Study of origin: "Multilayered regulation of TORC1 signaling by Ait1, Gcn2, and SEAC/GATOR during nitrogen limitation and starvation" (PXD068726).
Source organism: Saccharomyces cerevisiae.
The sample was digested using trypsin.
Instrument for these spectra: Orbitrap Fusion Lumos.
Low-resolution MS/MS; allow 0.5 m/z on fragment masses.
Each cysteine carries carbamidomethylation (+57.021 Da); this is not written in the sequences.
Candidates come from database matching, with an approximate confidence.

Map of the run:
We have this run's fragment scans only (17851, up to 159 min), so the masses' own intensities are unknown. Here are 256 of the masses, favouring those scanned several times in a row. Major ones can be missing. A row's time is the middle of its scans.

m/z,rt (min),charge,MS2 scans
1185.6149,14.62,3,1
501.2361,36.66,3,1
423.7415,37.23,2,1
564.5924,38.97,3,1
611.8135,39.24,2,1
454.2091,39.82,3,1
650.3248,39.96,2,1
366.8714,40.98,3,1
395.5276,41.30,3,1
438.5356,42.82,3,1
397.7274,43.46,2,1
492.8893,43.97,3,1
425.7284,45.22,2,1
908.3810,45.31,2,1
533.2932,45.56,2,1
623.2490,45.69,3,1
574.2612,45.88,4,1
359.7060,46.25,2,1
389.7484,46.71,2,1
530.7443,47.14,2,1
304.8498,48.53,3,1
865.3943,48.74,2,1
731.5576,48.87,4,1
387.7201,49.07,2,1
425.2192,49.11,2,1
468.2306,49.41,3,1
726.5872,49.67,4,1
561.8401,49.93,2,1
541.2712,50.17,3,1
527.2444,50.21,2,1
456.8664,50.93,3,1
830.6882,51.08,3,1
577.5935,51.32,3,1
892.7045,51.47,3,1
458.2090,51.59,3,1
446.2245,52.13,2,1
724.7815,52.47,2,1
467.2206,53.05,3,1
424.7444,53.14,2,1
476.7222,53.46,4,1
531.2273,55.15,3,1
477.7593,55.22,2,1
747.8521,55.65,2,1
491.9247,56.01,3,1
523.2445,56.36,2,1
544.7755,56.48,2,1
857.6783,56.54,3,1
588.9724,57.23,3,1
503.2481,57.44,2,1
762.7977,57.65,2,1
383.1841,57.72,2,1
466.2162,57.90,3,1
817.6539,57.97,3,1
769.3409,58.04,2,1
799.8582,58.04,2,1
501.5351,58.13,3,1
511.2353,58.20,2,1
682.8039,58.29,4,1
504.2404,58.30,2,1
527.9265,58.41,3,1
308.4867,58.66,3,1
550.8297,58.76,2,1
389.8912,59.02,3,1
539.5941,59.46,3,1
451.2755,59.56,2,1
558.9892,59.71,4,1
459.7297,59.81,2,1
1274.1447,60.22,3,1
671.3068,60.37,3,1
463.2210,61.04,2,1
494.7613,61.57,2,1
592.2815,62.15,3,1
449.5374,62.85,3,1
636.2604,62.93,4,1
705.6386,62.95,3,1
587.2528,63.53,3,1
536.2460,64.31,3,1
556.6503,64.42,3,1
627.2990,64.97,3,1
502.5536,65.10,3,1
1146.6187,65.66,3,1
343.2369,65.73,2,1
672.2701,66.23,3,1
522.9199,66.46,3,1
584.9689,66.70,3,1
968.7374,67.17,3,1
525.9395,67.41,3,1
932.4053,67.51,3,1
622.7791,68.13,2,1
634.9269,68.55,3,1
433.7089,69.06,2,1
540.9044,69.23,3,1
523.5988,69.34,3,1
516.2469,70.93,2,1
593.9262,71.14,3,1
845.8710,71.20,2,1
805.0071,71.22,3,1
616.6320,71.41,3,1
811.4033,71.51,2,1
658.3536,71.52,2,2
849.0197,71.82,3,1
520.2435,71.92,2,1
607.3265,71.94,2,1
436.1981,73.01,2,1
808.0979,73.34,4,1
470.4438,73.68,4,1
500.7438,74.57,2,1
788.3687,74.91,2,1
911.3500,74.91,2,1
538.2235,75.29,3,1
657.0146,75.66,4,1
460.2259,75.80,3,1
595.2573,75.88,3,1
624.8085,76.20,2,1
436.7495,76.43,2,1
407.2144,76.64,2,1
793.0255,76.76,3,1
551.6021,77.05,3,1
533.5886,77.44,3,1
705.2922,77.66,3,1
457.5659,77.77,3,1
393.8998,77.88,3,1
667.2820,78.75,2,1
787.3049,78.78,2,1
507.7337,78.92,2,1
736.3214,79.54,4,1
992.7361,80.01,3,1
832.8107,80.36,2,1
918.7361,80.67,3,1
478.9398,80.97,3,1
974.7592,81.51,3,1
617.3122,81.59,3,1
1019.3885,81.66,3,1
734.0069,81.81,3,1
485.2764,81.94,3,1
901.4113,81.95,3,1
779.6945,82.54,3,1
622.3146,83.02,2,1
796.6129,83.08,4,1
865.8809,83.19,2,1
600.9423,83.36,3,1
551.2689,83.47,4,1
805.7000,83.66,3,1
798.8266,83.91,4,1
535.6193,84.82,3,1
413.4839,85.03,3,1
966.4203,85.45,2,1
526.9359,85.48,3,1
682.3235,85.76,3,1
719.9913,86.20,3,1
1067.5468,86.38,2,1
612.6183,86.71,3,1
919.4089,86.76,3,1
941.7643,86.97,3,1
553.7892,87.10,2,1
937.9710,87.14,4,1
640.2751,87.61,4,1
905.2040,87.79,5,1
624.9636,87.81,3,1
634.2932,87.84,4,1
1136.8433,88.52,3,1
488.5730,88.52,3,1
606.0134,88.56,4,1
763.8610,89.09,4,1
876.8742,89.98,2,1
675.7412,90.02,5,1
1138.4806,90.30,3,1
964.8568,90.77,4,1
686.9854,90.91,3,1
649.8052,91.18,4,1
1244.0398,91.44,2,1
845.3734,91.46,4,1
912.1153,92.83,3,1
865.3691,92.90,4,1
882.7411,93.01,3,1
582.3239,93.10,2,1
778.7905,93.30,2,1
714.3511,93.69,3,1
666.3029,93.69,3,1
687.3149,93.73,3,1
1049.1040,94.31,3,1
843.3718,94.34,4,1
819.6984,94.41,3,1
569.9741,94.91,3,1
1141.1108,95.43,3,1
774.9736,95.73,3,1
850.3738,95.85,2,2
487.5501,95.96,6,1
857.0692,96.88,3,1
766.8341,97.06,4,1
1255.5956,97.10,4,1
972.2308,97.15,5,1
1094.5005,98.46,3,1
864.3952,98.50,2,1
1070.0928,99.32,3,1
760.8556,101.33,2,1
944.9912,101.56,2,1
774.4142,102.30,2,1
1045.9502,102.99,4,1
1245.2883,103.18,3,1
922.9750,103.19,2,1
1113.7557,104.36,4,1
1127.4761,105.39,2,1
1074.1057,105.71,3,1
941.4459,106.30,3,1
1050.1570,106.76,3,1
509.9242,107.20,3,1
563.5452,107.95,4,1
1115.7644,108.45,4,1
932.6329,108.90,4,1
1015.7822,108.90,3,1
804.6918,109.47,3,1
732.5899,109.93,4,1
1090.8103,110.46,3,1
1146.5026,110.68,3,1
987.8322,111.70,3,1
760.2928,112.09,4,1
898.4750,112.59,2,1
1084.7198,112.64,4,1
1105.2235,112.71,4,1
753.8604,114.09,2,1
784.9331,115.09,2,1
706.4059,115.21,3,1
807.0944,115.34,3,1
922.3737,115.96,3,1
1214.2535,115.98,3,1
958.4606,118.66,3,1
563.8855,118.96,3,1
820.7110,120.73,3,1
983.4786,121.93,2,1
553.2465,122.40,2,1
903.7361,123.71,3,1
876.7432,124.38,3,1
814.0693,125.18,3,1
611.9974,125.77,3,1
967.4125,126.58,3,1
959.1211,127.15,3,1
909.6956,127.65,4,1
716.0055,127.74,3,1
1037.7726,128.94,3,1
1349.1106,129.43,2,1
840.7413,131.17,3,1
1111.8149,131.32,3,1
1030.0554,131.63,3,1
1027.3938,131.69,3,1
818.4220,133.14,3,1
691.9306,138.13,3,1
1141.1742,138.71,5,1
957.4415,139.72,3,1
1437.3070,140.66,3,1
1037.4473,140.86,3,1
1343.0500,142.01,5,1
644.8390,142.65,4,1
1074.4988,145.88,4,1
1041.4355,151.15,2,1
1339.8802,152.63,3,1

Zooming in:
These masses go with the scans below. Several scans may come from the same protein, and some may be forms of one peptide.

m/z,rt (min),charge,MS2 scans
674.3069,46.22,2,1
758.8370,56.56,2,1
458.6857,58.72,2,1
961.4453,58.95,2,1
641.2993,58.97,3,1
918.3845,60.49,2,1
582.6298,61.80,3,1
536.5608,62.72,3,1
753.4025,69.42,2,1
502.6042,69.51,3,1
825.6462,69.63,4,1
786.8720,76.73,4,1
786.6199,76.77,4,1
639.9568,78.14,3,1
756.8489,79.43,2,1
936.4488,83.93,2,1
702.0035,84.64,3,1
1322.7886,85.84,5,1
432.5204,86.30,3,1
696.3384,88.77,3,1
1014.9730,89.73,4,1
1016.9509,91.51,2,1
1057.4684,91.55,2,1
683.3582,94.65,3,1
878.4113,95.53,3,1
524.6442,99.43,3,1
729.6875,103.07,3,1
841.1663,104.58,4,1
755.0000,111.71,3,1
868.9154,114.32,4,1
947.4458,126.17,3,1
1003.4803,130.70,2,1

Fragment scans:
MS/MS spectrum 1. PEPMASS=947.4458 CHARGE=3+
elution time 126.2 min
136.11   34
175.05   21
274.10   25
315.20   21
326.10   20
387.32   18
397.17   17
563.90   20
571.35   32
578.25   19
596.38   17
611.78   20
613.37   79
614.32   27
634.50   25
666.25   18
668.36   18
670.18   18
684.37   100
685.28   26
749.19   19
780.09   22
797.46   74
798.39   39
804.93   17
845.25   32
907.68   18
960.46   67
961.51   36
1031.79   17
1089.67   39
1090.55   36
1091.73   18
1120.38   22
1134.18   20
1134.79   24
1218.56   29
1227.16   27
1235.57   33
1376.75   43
Candidate sequences: {"ICSDGFRTNS[Phospho]FVGTEEYIAPEVIR": "doubtful", "ICSDGFRT[Phospho]NSFVGTEEYIAPEVIR": "doubtful", "ICS[Phospho]DGFRTNSFVGTEEYIAPEVIR": "doubtful", "ICS[Phospho]DGFRTNSFVGTEEYLAPEVIR": "doubtful"}
Source protein: Flippase kinase 1 (FPK1, P53739) (or a close relative)
Labelled peaks (first sequence): immonium Y 136.11, y1+ 175.05, b2+ 274.10, y3+ 387.32, y5-NH3+ 596.38, y5+ 613.37, y5+ isotope 614.32, b11-H3PO4++ 634.50, y6-H2O+ 666.25, y6+ 684.37, y6+ isotope 685.28, y7+ 797.46, y7+ isotope 798.39, y8+ 960.46, y8+ isotope 961.51, y9+ 1089.67, b10-H3PO4+ 1120.38, y20-H3PO4++ 1134.18, y10+ or b10+ 1218.56, y22-H3PO4++ 1235.57, y12+ 1376.75

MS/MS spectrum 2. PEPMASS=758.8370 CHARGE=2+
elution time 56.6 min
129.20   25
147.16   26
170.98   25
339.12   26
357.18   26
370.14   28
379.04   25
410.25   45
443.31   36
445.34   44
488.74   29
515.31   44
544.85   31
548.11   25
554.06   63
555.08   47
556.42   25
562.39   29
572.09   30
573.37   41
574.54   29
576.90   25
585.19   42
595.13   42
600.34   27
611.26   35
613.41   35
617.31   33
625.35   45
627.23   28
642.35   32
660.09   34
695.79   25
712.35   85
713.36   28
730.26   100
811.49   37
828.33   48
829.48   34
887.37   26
Candidate sequences: {"EGSTNTVPATSASS[Phospho]K": "tentative", "EGSTNTVPATSAS[Phospho]SK": "doubtful", "EGSTNTVPATS[Phospho]ASSK": "doubtful", "EGSTNTVPAT[Phospho]SASSK": "doubtful"}
Source protein: Regulator of the glycerol channel 1 (RGC1, Q06108)
Labelled peaks (first sequence): y1+ 147.16, b4-H2O+ or y7-H2O++ 357.18, b6-H2O+ 572.09, y12-H3PO4++ 573.37, y6+ 660.09, y8-H3PO4+ 730.26, y8+ 828.33

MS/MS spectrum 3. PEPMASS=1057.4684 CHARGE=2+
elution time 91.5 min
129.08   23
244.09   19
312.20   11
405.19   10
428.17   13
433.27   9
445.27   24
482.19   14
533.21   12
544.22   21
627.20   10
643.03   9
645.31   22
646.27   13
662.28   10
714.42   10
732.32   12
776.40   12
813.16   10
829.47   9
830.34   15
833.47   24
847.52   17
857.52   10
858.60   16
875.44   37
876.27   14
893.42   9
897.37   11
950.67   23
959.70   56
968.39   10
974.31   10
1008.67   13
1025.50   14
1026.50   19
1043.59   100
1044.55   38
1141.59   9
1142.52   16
Candidate sequences: {"KTYS[Phospho]AENVPLTSTVS[Phospho]NDK": "tentative", "KT[Phospho]YSAENVPLTSTVS[Phospho]NDK": "tentative"}
Source protein: Regulator of the glycerol channel 1 (RGC1, Q06108)
Labelled peaks (first sequence): y1-H2O+ 129.08, y2-H2O+ 244.09, y4-H3PO4+ 445.27, b5-H3PO4+ 533.21, y5-H3PO4+ 544.22, b11++ 643.03, y6-H3PO4+ 645.31, b6-H3PO4+ 662.28, y7-H3PO4+ or a6+ 732.32, b7-H3PO4+ 776.40, y7+ 830.34, y8-H3PO4+ 833.47, b8-H3PO4+ 875.44, b8-H3PO4+ isotope 876.27, precursor-H3PO4++ 1008.67, y9-H2O+ 1026.50, y10-H3PO4+ 1043.59, y10+ 1141.59, y11-H3PO4+ 1142.52

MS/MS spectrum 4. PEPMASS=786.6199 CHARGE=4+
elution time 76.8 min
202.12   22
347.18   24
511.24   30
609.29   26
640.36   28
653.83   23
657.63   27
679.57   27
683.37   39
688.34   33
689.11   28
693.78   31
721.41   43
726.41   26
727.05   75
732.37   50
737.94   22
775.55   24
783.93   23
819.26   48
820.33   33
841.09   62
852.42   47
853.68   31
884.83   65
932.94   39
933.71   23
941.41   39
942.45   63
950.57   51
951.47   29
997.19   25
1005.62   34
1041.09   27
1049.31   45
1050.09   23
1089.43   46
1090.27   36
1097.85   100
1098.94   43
Candidate sequences: {"RS[Phospho]PSTPIMPSQNSNNSSSTSAIRPNNYR": "tentative", "RSPST[Phospho]PIMPSQNSNNSSSTSAIRPNNYR": "doubtful", "RSPS[Phospho]TPIMPSQNSNNSSSTSAIRPNNYR": "doubtful"}
Source protein: Flippase kinase 1 (FPK1, P53739)
Labelled peaks (first sequence): b5-H3PO4+ 511.24, b5+ 609.29, b13-H3PO4++ or y12++ 683.37, b7-H3PO4+ 721.41, y13++ 727.05, b13++ or y20+++ 732.37, y14++ 783.93, y6+ or b7+ 819.26, y15++ or b16-H3PO4++ 841.09, b8-H3PO4+ 852.42, y16++ or b17-H3PO4++ 884.83, y17++ 941.41, y18++ 1005.62, y19++ 1049.31

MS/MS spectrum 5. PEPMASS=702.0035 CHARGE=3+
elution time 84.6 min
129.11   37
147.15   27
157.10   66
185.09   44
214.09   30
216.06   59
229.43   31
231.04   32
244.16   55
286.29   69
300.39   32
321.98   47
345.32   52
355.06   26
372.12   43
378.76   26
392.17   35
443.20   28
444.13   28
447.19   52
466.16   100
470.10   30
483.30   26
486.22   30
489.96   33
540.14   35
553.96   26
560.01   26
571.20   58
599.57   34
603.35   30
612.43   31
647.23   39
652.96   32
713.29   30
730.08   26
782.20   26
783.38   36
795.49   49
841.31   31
Candidate sequences: {"LAPHHNIFM[Oxidation]ANLESS[Phospho]PTK isolated at M+1": "tentative", "LAPHHNIFM[Oxidation]ANLES[Phospho]SPTK isolated at M+1": "doubtful"}
Source protein: SWI5-dependent HO expression protein 3 (SHE3, P38272), if the peptide is right
Labelled peaks (first sequence): y1-H2O+ 129.11, y1+ 147.15, a2+ 157.10, b2+ 185.09, y3+ 345.32, b7++ 392.17, b7+ 783.38, y7+ 841.31

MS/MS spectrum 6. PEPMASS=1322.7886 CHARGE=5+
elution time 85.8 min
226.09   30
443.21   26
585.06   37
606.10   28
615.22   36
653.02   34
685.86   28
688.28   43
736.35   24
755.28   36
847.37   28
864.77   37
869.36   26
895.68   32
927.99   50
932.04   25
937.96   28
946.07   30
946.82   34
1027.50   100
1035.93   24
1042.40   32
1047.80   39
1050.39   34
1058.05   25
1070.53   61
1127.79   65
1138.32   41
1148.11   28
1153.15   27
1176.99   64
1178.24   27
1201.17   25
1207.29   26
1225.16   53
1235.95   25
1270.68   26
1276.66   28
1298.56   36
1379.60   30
Candidate sequences: no reliable match

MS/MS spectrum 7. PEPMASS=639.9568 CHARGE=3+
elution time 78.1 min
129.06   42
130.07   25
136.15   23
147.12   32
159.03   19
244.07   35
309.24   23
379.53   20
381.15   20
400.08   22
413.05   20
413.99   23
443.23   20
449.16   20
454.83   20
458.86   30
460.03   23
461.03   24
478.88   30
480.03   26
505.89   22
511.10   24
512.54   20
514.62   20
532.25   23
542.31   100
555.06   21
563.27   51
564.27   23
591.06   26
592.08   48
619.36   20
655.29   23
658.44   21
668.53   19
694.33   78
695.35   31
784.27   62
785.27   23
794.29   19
Candidate sequences: {"RST[Phospho]TEELNNVMNNTSK": "tentative", "RS[Phospho]TTEELNNVMNNTSK": "doubtful", "RSTT[Phospho]EELNNVMNNTSK": "doubtful"}
Source protein: Altered inheritance of mitochondria protein 21 (AIM21, P40563)
Labelled peaks (first sequence): y1-H2O+ or a1+ 129.06, y1+ 147.12, b2+ 244.07, y4+ or b7++ 449.16, y9++ 511.10, y5+ 563.27, y5+ isotope 564.27, b5+ 655.29, y6+ 694.33, y6+ isotope 695.35, b6+ 784.27, b6+ isotope 785.27

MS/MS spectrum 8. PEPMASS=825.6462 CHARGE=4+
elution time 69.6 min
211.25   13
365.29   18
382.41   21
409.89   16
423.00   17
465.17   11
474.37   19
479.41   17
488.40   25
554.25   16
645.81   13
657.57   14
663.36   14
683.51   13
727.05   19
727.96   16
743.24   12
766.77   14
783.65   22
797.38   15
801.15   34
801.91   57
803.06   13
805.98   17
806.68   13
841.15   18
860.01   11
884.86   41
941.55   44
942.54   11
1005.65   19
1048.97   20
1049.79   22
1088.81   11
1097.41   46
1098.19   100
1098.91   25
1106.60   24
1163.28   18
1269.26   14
Candidate sequences: {"RRS[Phospho]PSTPIMPSQNSNNSSSTSAIRPNNYR": "leaning", "RRSPST[Phospho]PIMPSQNSNNSSSTSAIRPNNYR": "doubtful", "RRSPS[Phospho]TPIMPSQNSNNSSSTSAIRPNNYR": "doubtful"}
Source protein: Flippase kinase 1 (FPK1, P53739)
Labelled peaks (first sequence): b4-H3PO4+ or b8-H2O++ 479.41, b8++ 488.40, b9++ 554.25, b11++ or b17+++ 645.81, y5+ 663.36, y12++ 683.51, y13++ 727.05, b13++ or b21+++ 766.77, precursor-H3PO4++++ 801.15, y15++ 841.15, y16++ 884.86, y17++ 941.55, y18++ 1005.65, y19++ 1048.97, y20++ 1097.41, b9+ 1106.60, y21++ 1163.28

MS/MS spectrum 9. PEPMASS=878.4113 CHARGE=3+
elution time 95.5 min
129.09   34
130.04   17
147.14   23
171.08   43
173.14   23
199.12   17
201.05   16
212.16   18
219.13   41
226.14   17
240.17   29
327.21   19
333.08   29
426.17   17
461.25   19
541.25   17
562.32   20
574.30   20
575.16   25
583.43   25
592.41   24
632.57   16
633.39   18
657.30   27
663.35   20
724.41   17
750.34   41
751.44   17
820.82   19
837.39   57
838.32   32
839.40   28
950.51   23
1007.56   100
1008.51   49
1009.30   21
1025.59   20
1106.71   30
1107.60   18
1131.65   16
Candidate sequences: {"DMPTES[Phospho]NKSINETVGLSSTTNTVK": "tentative", "DMPTESNKS[Phospho]INETVGLSSTTNTVK": "doubtful", "DMPT[Phospho]ESNKSINETVGLSSTTNTVK": "doubtful", "DMPTESNKSINET[Phospho]VGLSSTTNTVK": "doubtful"}
Source protein: m7GpppN-mRNA hydrolase (DCP2, P53550)
Labelled peaks (first sequence): y1-H2O+ 129.09, y1+ 147.14, a2+ 219.13, y4+ 461.25, y5+ 562.32, b5+ 574.30, b10++ 592.41, y6+ 663.35, y7+ 750.34, y7+ isotope 751.44, y8+ 837.39, y8+ isotope 838.32, y9+ 950.51, y10+ 1007.56, y10+ isotope 1008.51, y11+ 1106.71, y11+ isotope 1107.60

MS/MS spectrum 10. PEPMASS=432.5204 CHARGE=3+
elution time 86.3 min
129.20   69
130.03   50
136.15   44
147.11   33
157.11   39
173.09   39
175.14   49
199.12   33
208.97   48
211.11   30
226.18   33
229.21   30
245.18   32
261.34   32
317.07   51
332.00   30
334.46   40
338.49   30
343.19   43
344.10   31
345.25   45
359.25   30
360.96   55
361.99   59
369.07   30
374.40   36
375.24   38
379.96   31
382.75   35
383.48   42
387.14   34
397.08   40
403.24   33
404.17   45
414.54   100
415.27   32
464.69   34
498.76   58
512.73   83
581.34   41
Candidate sequences: no reliable match

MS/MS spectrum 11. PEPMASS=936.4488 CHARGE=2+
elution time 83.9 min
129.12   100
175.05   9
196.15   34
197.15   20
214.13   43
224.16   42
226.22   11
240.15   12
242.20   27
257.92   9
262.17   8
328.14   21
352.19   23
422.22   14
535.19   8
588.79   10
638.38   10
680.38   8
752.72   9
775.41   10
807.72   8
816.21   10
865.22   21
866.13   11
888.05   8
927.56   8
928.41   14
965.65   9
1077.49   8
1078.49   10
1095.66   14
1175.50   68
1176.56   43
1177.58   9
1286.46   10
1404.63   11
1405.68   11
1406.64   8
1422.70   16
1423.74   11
Candidate sequences: {"QLKPTEPNVSY[Phospho]ICSR": "tentative", "QLKPTEPNVS[Phospho]YICSR": "tentative"}
Source protein: Serine/threonine-protein kinase RIM11/MSD1 (RIM11, P38615)
Labelled peaks (first sequence): y1+ 175.05, a2+ 214.13, b2-H2O+ 224.16, b2+ 242.20, y2+ 262.17, b3-H2O+ 352.19, y3+ 422.22, y4+ 535.19, b6-NH3+ 680.38, y13-NH3++ 807.72, y13++ 816.21, y6+ 865.22, y6+ isotope 866.13, precursor-H2O++ 927.56, y8+ 1078.49, y9+ 1175.50, y9+ isotope 1176.56, y10-H2O+ 1286.46, y11+ 1405.68, y11+ isotope 1406.64, a12+ 1422.70

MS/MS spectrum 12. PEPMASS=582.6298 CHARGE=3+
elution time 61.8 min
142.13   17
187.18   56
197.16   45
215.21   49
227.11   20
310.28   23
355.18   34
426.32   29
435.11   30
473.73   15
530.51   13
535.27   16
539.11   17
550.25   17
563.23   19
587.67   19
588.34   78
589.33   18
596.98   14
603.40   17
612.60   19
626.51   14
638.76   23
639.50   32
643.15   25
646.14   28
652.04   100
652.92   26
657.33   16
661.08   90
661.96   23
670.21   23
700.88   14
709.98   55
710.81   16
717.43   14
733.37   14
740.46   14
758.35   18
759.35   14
Candidate sequences: {"LTIPEQAHTS[Phospho]PTSRK": "fairly confident"}
Source protein: Serine/threonine-protein kinase KIN2 (KIN2, P13186)
Labelled peaks: a2+ 187.18, b2-H2O+ 197.16, b2+ 215.21, b3-H2O+ 310.28, y12+++ 473.73, precursor-H3PO4+++ 550.25, y5+ 588.34, y5+ isotope 589.33, y10++ 596.98, y11-H3PO4++ 612.60, y6-H3PO4+ 657.33, y12-H3PO4++ or y11++ 661.08, y12++ 709.98, y13-H3PO4++ 717.43

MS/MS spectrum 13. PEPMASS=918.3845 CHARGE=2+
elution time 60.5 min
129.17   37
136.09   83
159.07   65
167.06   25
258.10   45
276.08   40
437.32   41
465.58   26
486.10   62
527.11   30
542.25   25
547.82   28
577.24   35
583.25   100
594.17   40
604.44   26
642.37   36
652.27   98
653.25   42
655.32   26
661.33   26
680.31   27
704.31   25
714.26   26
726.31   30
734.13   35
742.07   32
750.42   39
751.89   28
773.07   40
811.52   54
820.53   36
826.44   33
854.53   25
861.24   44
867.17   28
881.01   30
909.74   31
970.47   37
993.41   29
Candidate sequences: {"SASDNKTS[Phospho]TNPS[Phospho]PLEK": "leaning", "SASDNKTST[Phospho]NPS[Phospho]PLEK": "doubtful", "SASDNKT[Phospho]STNPS[Phospho]PLEK": "doubtful"}
Source protein: Altered inheritance of mitochondria protein 21 (AIM21, P40563)
Labelled peaks (first sequence): b2+ 159.07, y2+ 276.08, y6-H3PO4+ 652.27, b7+ 704.31, y6+ 750.42

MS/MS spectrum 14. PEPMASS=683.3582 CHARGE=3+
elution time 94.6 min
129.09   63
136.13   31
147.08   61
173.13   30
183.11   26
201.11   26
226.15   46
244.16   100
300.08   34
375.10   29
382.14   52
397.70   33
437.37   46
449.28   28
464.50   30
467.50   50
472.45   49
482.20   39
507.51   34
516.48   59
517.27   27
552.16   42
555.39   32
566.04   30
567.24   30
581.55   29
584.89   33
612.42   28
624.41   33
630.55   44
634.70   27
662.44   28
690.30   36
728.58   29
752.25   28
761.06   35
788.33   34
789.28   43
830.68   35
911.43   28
Candidate sequences: {"RRSFYTAS[Phospho]PLLSSGSIPK isolated at M+1": "tentative", "RRSFYT[Phospho]ASPLLSSGSIPK isolated at M+1": "doubtful", "RRSFY[Phospho]TASPLLSSGSIPK isolated at M+1": "doubtful"}
Source protein: SWI5-dependent HO expression protein 3 (SHE3, P38272), if the peptide is right
Labelled peaks (first sequence): a1+ or y1-H2O+ 129.09, immonium Y 136.13, y1+ 147.08, b3++ 201.11, y2-H2O+ 226.15, y2+ 244.16, b10-H3PO4++ 581.55, b10++ 630.55, b17+++ 634.70, y8+ 788.33

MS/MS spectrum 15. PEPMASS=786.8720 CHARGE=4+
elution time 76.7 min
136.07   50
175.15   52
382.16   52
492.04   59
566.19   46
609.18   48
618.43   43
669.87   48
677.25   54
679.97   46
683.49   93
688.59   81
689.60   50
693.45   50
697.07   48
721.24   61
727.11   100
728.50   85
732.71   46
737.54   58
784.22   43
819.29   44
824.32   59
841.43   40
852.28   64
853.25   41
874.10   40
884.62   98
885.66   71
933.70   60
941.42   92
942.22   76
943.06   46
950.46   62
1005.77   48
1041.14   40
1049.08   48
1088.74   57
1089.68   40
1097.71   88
Candidate sequences: {"RS[Phospho]PSTPIMPSQNSNNSSSTSAIRPNNYR isolated at M+1": "tentative", "RSPST[Phospho]PIMPSQNSNNSSSTSAIRPNNYR isolated at M+1": "doubtful", "RSPS[Phospho]TPIMPSQNSNNSSSTSAIRPNNYR isolated at M+1": "doubtful"}
Source protein: Flippase kinase 1 (FPK1, P53739)
Labelled peaks (first sequence): immonium Y 136.07, y1+ 175.15, y4+ 566.19, b5+ 609.18, b13-H3PO4++ or y12++ 683.49, y14++ 784.22, y6+ or b7+ 819.29, y16++ or b17-H3PO4++ 884.62, b17++ 933.70, y17++ 941.42, b8+ 950.46, y18++ 1005.77, y19++ 1049.08, y20++ 1097.71

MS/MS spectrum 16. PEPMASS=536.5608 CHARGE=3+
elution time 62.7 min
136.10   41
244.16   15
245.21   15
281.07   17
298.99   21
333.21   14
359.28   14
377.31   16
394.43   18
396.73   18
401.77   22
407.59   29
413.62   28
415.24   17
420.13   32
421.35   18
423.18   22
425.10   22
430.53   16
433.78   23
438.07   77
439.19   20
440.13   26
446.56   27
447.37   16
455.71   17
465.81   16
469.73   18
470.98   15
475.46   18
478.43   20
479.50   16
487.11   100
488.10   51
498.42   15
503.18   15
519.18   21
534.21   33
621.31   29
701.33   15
Candidate sequences: {"SMSHIYS[Phospho]TSNSASR": "doubtful", "SMS[Phospho]HIYSTSNSASR": "doubtful", "S[Phospho]MSHIYSTSNSASR": "doubtful", "SMSHIYST[Phospho]SNSASR": "doubtful"}
Source protein: RHO1 GDP-GTP exchange protein 2 (ROM2, P51862)
Labelled peaks (first sequence): immonium Y 136.10, y2-H2O+ 244.16, y3+ 333.21, y4+ 420.13, b4-H2O+ 425.10, y5+ 534.21, y6+ 621.31, b6-H2O+ 701.33

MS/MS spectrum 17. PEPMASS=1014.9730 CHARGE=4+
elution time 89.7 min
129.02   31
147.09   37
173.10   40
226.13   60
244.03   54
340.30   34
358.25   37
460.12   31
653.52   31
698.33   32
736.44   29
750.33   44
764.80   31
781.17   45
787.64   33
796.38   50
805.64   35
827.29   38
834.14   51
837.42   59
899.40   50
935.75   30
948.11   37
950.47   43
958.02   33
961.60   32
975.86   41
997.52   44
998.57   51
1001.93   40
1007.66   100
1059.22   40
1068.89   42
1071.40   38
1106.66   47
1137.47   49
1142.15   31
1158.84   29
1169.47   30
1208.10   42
Candidate sequences: {"ENNFQDGEVPHRDMPTES[Phospho]NKSINETVGLSSTTNTVK isolated at M+1": "doubtful", "ENNFQDGEVPHRDMPTESNKS[Phospho]INETVGLSSTTNTVK isolated at M+1": "doubtful", "ENNFQDGEVPHRDMPT[Phospho]ESNKSINETVGLSSTTNTVK isolated at M+1": "doubtful", "ENNFQDGEVPHRDMPTESNKSINET[Phospho]VGLSSTTNTVK isolated at M+1": "doubtful"}
Source protein: m7GpppN-mRNA hydrolase (DCP2, P53550)
Labelled peaks (first sequence): y1-H2O+ 129.02, y1+ 147.09, b2+ 244.03, b3+ 358.25, y7+ 750.33, y8+ 837.42, y9+ 950.47, y10+ 1007.66, y11+ 1106.66, y31+++ 1142.15

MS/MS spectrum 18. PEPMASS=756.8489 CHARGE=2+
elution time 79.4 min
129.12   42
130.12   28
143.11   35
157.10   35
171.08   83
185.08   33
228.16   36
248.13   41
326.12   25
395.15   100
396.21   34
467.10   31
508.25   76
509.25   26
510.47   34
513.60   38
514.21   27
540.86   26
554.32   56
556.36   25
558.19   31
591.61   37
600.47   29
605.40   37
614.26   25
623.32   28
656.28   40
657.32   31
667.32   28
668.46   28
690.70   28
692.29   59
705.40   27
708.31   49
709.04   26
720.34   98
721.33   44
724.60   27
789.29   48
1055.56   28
Candidate sequences: {"VALNNNS[Phospho]PDIM[Oxidation]TK": "confident"}
Source protein: Serine/threonine-protein kinase KIN2 (KIN2, P13186)
Labelled peaks: y1-H2O+ 129.12, a2+ 143.11, b2+ 171.08, y2+ 248.13, y3+ 395.15, y3+ isotope 396.21, y4+ 508.25, y4+ isotope 509.25, y9++ 558.19, y5+ 623.32, precursor-H3PO4++ 708.31, y6+ 720.34, y6+ isotope 721.33, y7-H3PO4+ 789.29

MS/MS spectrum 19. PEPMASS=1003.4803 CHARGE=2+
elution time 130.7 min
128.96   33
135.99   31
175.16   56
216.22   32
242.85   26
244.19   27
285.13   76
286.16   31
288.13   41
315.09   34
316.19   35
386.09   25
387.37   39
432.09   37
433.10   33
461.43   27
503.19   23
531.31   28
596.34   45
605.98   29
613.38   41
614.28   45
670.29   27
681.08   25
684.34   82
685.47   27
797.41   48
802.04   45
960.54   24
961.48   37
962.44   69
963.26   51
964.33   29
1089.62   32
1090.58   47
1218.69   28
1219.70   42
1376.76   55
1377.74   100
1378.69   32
Candidate sequences: {"TNS[Phospho]FVGTEEYIAPEVIR isolated at M+1": "fairly confident", "T[Phospho]NSFVGTEEYIAPEVIR isolated at M+1": "doubtful"}
Source protein: Flippase kinase 1 (FPK1, P53739) (or a close relative)
Labelled peaks (first sequence): immonium Y 135.99, y1+ 175.16, b2+ 216.22, b3-H3PO4+ 285.13, y2+ 288.13, y3+ 387.37, b4-H3PO4+ 432.09, b5-H3PO4+ 531.31, y5+ 613.38, y6+ 684.34, y6+ isotope 685.47, y7+ 797.41, y8+ 960.54, y9+ 1089.62, y10+ 1218.69, y12+ 1376.76

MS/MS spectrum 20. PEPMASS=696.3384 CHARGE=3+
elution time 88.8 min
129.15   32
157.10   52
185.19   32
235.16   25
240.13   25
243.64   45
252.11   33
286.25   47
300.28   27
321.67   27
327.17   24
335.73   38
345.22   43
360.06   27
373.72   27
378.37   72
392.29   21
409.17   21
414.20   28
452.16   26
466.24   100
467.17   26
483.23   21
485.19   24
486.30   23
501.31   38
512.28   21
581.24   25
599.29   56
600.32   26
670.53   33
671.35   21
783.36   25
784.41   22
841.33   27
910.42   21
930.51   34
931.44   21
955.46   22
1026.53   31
Candidate sequences: {"LAPHHNIFMANLESS[Phospho]PTK": "fairly confident"}
Source protein: SWI5-dependent HO expression protein 3 (SHE3, P38272)
Labelled peaks: y1-H2O+ 129.15, a2+ 157.10, b2+ 185.19, y5++ 300.28, b6++ 335.73, y3+ 345.22, b10+++ 378.37, b7++ 392.29, y4-H3PO4+ 414.20, b8++ 466.24, y5-H3PO4+ 501.31, y4+ 512.28, y5-H2O+ 581.24, y5+ 599.29, y5+ isotope 600.32, b7+ 783.36, y7+ 841.33, b8+ 930.51, b8+ isotope 931.44, y8+ 955.46, y9+ 1026.53

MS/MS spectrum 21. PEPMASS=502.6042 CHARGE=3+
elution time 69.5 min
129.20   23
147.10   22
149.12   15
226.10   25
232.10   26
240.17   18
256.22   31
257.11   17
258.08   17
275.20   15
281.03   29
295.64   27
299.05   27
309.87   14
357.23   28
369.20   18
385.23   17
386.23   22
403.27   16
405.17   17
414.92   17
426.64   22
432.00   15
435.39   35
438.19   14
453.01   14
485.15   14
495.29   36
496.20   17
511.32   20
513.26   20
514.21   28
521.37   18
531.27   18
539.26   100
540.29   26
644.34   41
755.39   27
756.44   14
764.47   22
Candidate sequences: {"RIVST[Phospho]PQIQQQK": "tentative", "RIVS[Phospho]TPQIQQQK": "tentative"}
Source protein: Vacuolar protein sorting-associated protein 53 (VPS53, P47061)
Labelled peaks (first sequence): y1+ 147.10, y2+ 275.20, b3+ 369.20, y3-H2O+ 385.23, y3-NH3+ 386.23, y3+ 403.27, b7++ 432.00, y7++ 435.39, b4-H2O+ 438.19, y4-H2O+ 513.26, y4-NH3+ 514.21, y4+ 531.27, b5-H3PO4+ 539.26, b5-H3PO4+ isotope 540.29, y5+ 644.34, b7-H3PO4+ 764.47

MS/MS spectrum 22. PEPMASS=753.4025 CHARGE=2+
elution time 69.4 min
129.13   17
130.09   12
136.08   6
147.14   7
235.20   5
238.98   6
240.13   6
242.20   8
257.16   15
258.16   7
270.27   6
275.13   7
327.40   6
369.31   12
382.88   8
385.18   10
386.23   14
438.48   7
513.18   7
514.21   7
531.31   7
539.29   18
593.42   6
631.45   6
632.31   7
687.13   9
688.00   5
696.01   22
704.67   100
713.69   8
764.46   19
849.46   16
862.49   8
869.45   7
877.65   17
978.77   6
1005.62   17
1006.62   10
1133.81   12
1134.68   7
Candidate sequences: {"RIVST[Phospho]PQIQQQK": "tentative", "RIVS[Phospho]TPQIQQQK": "tentative"}
Source protein: Vacuolar protein sorting-associated protein 53 (VPS53, P47061)
Labelled peaks (first sequence): a1+ or y1-H2O+ 129.13, y1+ 147.14, a2+ 242.20, y2-H2O+ 257.16, b2+ 270.27, y2+ 275.13, b3+ 369.31, b7-H3PO4++ 382.88, y3-H2O+ 385.18, y3-NH3+ 386.23, b4-H2O+ 438.48, y4-H2O+ 513.18, y4-NH3+ 514.21, y4+ 531.31, b5-H3PO4+ 539.29, b11-H3PO4++ 631.45, precursor-H3PO4++ 704.67, b7-H3PO4+ 764.46, b7+ 862.49, y7+ 869.45, b8-H3PO4+ 877.65, b9-H3PO4+ 1005.62, b9-H3PO4+ isotope 1006.62, b10-H3PO4+ 1133.81, b10-H3PO4+ isotope 1134.68

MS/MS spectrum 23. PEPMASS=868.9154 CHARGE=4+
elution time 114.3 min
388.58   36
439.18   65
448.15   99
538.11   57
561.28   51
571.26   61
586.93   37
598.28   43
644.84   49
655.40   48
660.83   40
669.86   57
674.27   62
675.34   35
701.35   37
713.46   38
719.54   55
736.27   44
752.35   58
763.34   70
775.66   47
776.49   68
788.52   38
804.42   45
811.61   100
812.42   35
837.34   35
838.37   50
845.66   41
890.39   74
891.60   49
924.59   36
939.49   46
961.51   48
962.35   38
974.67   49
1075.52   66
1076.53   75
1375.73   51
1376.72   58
Candidate sequences: {"RNS[Phospho]VSKPQNSEENASTSSINDANASELLGMLK isolated at M+1": "doubtful", "RNSVSKPQNS[Phospho]EENASTSSINDANASELLGMLK isolated at M+1": "doubtful", "RNSVS[Phospho]KPQNSEENASTSSINDANASELLGMLK isolated at M+1": "doubtful"}
Source protein: m7GpppN-mRNA hydrolase (DCP2, P53550), if the peptide is right
Labelled peaks (first sequence): b4-H3PO4+ 439.18, y4+ 448.15, y5+ 561.28, b12-H3PO4++ 669.86, y6+ 674.27, y6+ isotope 675.34, b6+ 752.35, y15++ 788.52, y8+ 890.39, y9+ 961.51, y10+ 1075.52, y13+ 1375.73

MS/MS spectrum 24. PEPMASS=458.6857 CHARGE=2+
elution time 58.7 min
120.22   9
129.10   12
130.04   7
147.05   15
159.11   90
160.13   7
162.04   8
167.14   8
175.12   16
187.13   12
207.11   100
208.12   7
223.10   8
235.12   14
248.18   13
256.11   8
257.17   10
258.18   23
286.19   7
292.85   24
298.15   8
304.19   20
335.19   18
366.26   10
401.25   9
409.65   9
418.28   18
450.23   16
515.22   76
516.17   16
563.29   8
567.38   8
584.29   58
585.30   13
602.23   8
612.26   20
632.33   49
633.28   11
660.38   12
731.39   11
Candidate sequences: {"SFS[Phospho]PNER": "confident"}
Source protein: Serine/threonine-protein kinase CAK1 (CAK1, P43568) (or a close relative)
Labelled peaks: immonium F 120.22, y1+ 175.12, a2+ 207.11, b2+ 235.12, y4++ 258.18, y2-H2O+ 286.19, y5-H3PO4++ 292.85, y2+ or b3-H3PO4+ 304.19, y6-H3PO4++ 366.26, b4-H3PO4+ or y3-NH3+ 401.25, precursor-H3PO4++ 409.65, y3+ 418.28, y4+ 515.22, y4+ isotope 516.17, y5-H3PO4+ 584.29, y5-H3PO4+ isotope 585.30, y6-H3PO4+ 731.39

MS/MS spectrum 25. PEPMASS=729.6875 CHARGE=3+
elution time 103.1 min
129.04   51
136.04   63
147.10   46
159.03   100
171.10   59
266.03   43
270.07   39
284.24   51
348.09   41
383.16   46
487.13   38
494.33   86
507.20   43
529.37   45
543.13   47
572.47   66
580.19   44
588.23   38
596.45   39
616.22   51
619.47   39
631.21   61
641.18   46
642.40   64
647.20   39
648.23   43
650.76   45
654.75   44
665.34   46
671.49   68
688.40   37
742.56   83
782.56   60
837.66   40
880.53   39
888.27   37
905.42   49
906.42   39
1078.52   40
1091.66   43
Candidate sequences: {"TRSTST[Phospho]PSPTWYTFPLHK": "doubtful", "TRSTSTPS[Phospho]PTWYTFPLHK": "doubtful", "TRSTS[Phospho]TPSPTWYTFPLHK": "doubtful", "T[Phospho]RSTSTPSPTWYTFPLHK": "doubtful"}
Source protein: ERAD-associated E3 ubiquitin-protein ligase HRD1 (HRD1, Q08109), if the peptide is right
Labelled peaks (first sequence): immonium Y 136.04, y1+ 147.10, immonium W 159.03, y2+ 284.24, y4+ 494.33, y5+ 641.18, y6+ 742.56, y7+ 905.42, y8+ 1091.66

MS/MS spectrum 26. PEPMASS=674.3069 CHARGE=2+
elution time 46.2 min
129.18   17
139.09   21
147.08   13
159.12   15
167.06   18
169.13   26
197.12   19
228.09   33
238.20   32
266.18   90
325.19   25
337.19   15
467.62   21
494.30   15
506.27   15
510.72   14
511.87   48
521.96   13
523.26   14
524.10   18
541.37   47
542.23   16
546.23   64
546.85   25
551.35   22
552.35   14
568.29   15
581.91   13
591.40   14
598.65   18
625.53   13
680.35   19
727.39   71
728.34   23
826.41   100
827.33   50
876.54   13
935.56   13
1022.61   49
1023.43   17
Candidate sequences: {"SAS[Phospho]PVVGEHQEK": "confident"}
Source protein: Serine/threonine-protein kinase KIN2 (KIN2, P13186)
Labelled peaks: y1-H2O+ 129.18, y1+ 147.08, b2+ 159.12, b3-H3PO4+ 228.09, b4-H3PO4+ 325.19, a5+ 494.30, y9++ 511.87, b6-H3PO4+ or y4-H2O+ 523.26, y4+ 541.37, y4+ isotope 542.23, y10-H3PO4++ 546.23, y11-H3PO4++ 581.91, precursor-H3PO4++ 625.53, y6+ 727.39, y6+ isotope 728.34, y7+ 826.41, y7+ isotope 827.33, y9+ 1022.61, y9+ isotope 1023.43

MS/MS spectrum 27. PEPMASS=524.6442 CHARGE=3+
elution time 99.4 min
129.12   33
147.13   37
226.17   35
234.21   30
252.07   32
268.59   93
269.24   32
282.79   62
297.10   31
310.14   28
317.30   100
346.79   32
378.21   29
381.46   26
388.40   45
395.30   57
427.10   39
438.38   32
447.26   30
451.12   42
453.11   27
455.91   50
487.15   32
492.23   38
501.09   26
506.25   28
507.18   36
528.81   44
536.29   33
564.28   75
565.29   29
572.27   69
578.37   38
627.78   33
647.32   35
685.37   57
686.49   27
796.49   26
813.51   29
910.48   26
Candidate sequences: {"RKPS[Phospho]LPQLALAGLK": "confident"}
Source protein: RHO1 GDP-GTP exchange protein 2 (ROM2, P51862)
Labelled peaks: a1+ or y1-H2O+ 129.12, y1+ 147.13, b4-H3PO4++ 226.17, b5-H3PO4++ 282.79, y3+ 317.30, y4+ 388.40, b7-H3PO4++ 395.30, b12+++ 438.38, y9++ 455.91, precursor-H3PO4+++ 492.23, b8++ or y5+ 501.09, b9++ 536.29, b5-H3PO4+ 564.28, b5-H3PO4+ isotope 565.29, y6+ 572.27, y7+ 685.37, y7+ isotope 686.49, y8-NH3+ 796.49, y8+ 813.51, y9+ 910.48

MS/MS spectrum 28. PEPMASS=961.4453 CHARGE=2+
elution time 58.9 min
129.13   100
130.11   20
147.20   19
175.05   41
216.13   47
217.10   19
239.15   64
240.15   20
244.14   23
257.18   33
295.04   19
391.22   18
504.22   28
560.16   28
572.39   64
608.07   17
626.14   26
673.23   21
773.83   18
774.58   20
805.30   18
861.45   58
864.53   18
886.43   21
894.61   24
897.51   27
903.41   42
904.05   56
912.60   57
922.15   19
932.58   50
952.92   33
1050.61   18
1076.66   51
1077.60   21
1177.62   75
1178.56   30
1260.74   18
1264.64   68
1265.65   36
Candidate sequences: {"KQS[Phospho]SFSTGSASTTPTQAR": "tentative", "KQSS[Phospho]FSTGSASTTPTQAR": "doubtful"}
Source protein: RHO1 GDP-GTP exchange protein 2 (ROM2, P51862)
Labelled peaks (first sequence): y1+ 175.05, b2-H2O+ 239.15, b2+ 257.18, y5+ 572.39, y6+ 673.23, y7+ 774.58, b8-H3PO4+ 805.30, y8+ 861.45, b8-NH3+ 886.43, y17++ 897.51, b8+ 903.41, precursor-H3PO4++ 912.60, y9+ 932.58, b11-H3PO4+ 1050.61, y11+ 1076.66, y11+ isotope 1077.60, y12+ 1177.62, y12+ isotope 1178.56, y13+ 1264.64, y13+ isotope 1265.65

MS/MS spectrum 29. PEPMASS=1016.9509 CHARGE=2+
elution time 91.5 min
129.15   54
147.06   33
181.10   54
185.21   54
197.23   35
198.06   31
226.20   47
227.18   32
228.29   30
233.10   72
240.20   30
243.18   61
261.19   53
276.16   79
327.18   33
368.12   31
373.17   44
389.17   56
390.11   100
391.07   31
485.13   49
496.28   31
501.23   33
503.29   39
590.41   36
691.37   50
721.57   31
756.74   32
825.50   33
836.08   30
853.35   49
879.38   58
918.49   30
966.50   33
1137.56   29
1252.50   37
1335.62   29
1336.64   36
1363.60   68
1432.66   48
Candidate sequences: {"IFQNPT[Phospho]DEESTTSLNEK": "fairly confident"}
Source protein: Altered inheritance of mitochondria protein 21 (AIM21, P40563)
Labelled peaks: y1-H2O+ 129.15, y1+ 147.06, a2+ 233.10, b2-H2O+ 243.18, b2+ 261.19, y2+ 276.16, b3+ 389.17, y3+ 390.11, y3+ isotope 391.07, y4+ or b4+ 503.29, y5+ 590.41, y6+ 691.37, y8+ 879.38, y10+ 1137.56, y11+ 1252.50, y12-H3PO4+ 1335.62, y13-H3PO4+ or b13-H3PO4+ 1432.66

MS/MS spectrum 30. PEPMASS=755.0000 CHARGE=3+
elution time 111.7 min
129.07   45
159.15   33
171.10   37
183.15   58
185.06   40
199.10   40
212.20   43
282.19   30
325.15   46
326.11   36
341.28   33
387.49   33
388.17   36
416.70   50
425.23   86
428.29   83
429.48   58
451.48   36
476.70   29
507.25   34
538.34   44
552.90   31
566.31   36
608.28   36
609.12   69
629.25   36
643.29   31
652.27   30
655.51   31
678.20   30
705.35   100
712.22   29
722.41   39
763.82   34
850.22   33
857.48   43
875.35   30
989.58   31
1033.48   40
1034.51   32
Candidate sequences: {"AAS[Phospho]EPNGLQLASATS[Phospho]PTSSSAR": "fairly confident", "AAS[Phospho]EPNGLQLASAT[Phospho]SPTSSSAR": "doubtful"}
Source protein: Flippase kinase 1 (FPK1, P53739)
Labelled peaks (first sequence): b3-H3PO4+ 212.20, a3+ 282.19, y5+ 507.25, y11++ 566.31, y6+ 608.28, y7+ 705.35, y9-H3PO4+ 875.35

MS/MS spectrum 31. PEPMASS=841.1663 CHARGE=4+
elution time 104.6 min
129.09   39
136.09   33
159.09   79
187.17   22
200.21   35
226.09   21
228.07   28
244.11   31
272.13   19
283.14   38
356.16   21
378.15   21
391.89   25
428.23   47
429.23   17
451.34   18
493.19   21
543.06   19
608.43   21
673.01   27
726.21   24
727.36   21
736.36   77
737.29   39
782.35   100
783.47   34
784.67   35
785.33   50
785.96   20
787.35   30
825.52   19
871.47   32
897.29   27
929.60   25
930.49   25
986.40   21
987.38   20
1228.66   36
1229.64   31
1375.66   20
Candidate sequences: {"KTSGSS[Phospho]NINDKIPGQSVPPPNSFFPQEPSPK": "doubtful", "KTS[Phospho]GSSNINDKIPGQSVPPPNSFFPQEPSPK": "doubtful", "KTSGS[Phospho]SNINDKIPGQSVPPPNSFFPQEPSPK": "doubtful", "KT[Phospho]SGSSNINDKIPGQSVPPPNSFFPQEPSPK": "doubtful"}
Source protein: Flippase kinase 1 (FPK1, P53739)
Labelled peaks (first sequence): y1-H2O+ 129.09, b3++ 159.09, y2-H2O+ 226.09, y2+ 244.11, b4-H2O+ 356.16, y7++ 391.89, y4+ 428.23, y4+ isotope 429.23, b10++ 543.06, y13++ 736.36, y7+ 782.35, y7+ isotope 783.47, y15-H2O++ 825.52, b9-H3PO4+ 871.47, b17++ or b18-H3PO4++ 897.29, y8+ 929.60, b10-H3PO4+ 986.40

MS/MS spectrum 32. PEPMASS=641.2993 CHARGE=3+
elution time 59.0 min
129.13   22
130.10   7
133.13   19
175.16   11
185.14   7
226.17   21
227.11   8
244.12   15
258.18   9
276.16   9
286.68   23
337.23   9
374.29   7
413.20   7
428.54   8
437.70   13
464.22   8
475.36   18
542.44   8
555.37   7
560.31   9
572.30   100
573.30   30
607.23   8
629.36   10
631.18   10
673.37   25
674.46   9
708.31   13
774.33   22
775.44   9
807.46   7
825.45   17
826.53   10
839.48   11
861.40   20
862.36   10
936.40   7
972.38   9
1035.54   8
Candidate sequences: {"KQS[Phospho]SFSTGSASTTPTQAR": "doubtful", "KQSSFSTGS[Phospho]ASTTPTQAR": "doubtful", "KQSS[Phospho]FSTGSASTTPTQAR": "doubtful", "KQSSFST[Phospho]GSASTTPTQAR": "doubtful"}
Source protein: RHO1 GDP-GTP exchange protein 2 (ROM2, P51862), if the peptide is right
Labelled peaks (first sequence): b2++ 129.13, y1+ 175.16, y5++ 286.68, y6++ 337.23, y3+ 374.29, b4-H3PO4+ 413.20, y4+ 475.36, y5-NH3+ 555.37, b5-H3PO4+ 560.31, y5+ 572.30, y5+ isotope 573.30, y6+ 673.37, y6+ isotope 674.46, y7+ 774.33, y7+ isotope 775.44, b17-H3PO4++ 825.45, y8+ 861.40, y8+ isotope 862.36, b9-H2O+ 972.38

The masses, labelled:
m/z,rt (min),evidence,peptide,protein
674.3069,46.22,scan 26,SAS[Phospho]PVVGEHQEK,KIN2
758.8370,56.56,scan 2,EGSTNTVPATSASS[Phospho]K (site uncertain),RGC1
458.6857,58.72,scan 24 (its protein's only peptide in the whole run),SFS[Phospho]PNER,CAK1 (or a close relative) (rests on one peptide)
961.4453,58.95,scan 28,KQS[Phospho]SFSTGSASTTPTQAR (site uncertain),ROM2
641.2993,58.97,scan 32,KQS[Phospho]SFSTGSASTTPTQAR (only a guess),"ROM2, if the peptide is right"
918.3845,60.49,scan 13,SASDNKTS[Phospho]TNPS[Phospho]PLEK (site uncertain),AIM21
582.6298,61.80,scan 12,LTIPEQAHTS[Phospho]PTSRK,KIN2
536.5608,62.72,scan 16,SMSHIYS[Phospho]TSNSASR (site uncertain),ROM2
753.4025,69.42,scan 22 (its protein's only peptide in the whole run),RIVST[Phospho]PQIQQQK (site uncertain),VPS53 (rests on one peptide)
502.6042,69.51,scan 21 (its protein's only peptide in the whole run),RIVST[Phospho]PQIQQQK (site uncertain),VPS53 (rests on one peptide)
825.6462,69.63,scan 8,RRS[Phospho]PSTPIMPSQNSNNSSSTSAIRPNNYR (site uncertain),FPK1
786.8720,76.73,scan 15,RS[Phospho]PSTPIMPSQNSNNSSSTSAIRPNNYR isolated at M+1 (site uncertain),FPK1
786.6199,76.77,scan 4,RS[Phospho]PSTPIMPSQNSNNSSSTSAIRPNNYR (site uncertain),FPK1
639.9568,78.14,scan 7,RST[Phospho]TEELNNVMNNTSK (site uncertain),AIM21
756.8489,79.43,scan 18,VALNNNS[Phospho]PDIM[Oxidation]TK,KIN2
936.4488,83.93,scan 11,QLKPTEPNVSY[Phospho]ICSR (site uncertain),RIM11
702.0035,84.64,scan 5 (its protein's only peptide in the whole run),LAPHHNIFM[Oxidation]ANLESS[Phospho]PTK isolated at M+1 (uncertain),"SHE3, if the peptide is right (rests on one peptide)"
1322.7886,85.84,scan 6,unknown,-
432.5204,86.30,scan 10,unknown,-
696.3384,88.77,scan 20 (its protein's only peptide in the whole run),LAPHHNIFMANLESS[Phospho]PTK,SHE3 (rests on one peptide)
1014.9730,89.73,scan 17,ENNFQDGEVPHRDMPTES[Phospho]NKSINETVGLSSTTNTVK isolated at M+1 (site uncertain),DCP2
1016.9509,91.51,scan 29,IFQNPT[Phospho]DEESTTSLNEK,AIM21
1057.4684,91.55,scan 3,KTYS[Phospho]AENVPLTSTVS[Phospho]NDK (site uncertain),RGC1
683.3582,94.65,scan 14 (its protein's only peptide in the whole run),RRSFYTAS[Phospho]PLLSSGSIPK isolated at M+1 (only a guess),"SHE3, if the peptide is right (rests on one peptide)"
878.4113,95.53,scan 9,DMPTES[Phospho]NKSINETVGLSSTTNTVK (site uncertain),DCP2
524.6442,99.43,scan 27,RKPS[Phospho]LPQLALAGLK,ROM2
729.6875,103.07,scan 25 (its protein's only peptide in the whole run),TRSTST[Phospho]PSPTWYTFPLHK (only a guess),"HRD1, if the peptide is right (rests on one peptide)"
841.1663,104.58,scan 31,KTSGSS[Phospho]NINDKIPGQSVPPPNSFFPQEPSPK (site uncertain),FPK1
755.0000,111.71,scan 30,AAS[Phospho]EPNGLQLASATS[Phospho]PTSSSAR (site uncertain),FPK1
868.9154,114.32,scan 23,RNS[Phospho]VSKPQNSEENASTSSINDANASELLGMLK isolated at M+1 (only a guess),"DCP2, if the peptide is right"
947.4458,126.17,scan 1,ICSDGFRTNS[Phospho]FVGTEEYIAPEVIR (site uncertain),FPK1 (or a close relative)
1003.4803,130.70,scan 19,TNS[Phospho]FVGTEEYIAPEVIR isolated at M+1 (site uncertain),FPK1 (or a close relative)

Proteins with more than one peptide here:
- Scans 1, 4, 8, 15, 19, 30 and 31: 6 peptides of Flippase kinase 1 (FPK1, P53739). These scans cover residues 196-224, 412-464 and 667-690 of its 893 residues. 2 of the peptides could also come from a close relative.
- Scans 2 and 3: 2 peptides of Regulator of the glycerol channel 1 (RGC1, Q06108). These scans cover residues 1045-1062 and 1069-1083 of its 1083 residues.
- Scans 7, 13 and 29: 3 peptides of Altered inheritance of mitochondria protein 21 (AIM21, P40563). These scans cover residues 82-97, 138-153 and 272-288 of its 679 residues.
- Scans 9 and 17: 2 peptides of m7GpppN-mRNA hydrolase (DCP2, P53550). These scans cover residues 662-697 of its 970 residues. Scan 23 may belong here too.
- Scans 12, 18 and 26: 3 peptides of Serine/threonine-protein kinase KIN2 (KIN2, P13186). These scans cover residues 543-555, 600-614 and 641-652 of its 1147 residues.
- Scans 16, 27 and 28: 3 peptides of RHO1 GDP-GTP exchange protein 2 (ROM2, P51862). These scans cover residues 144-157 and 190-221 of its 1356 residues. Scan 32 may belong here too.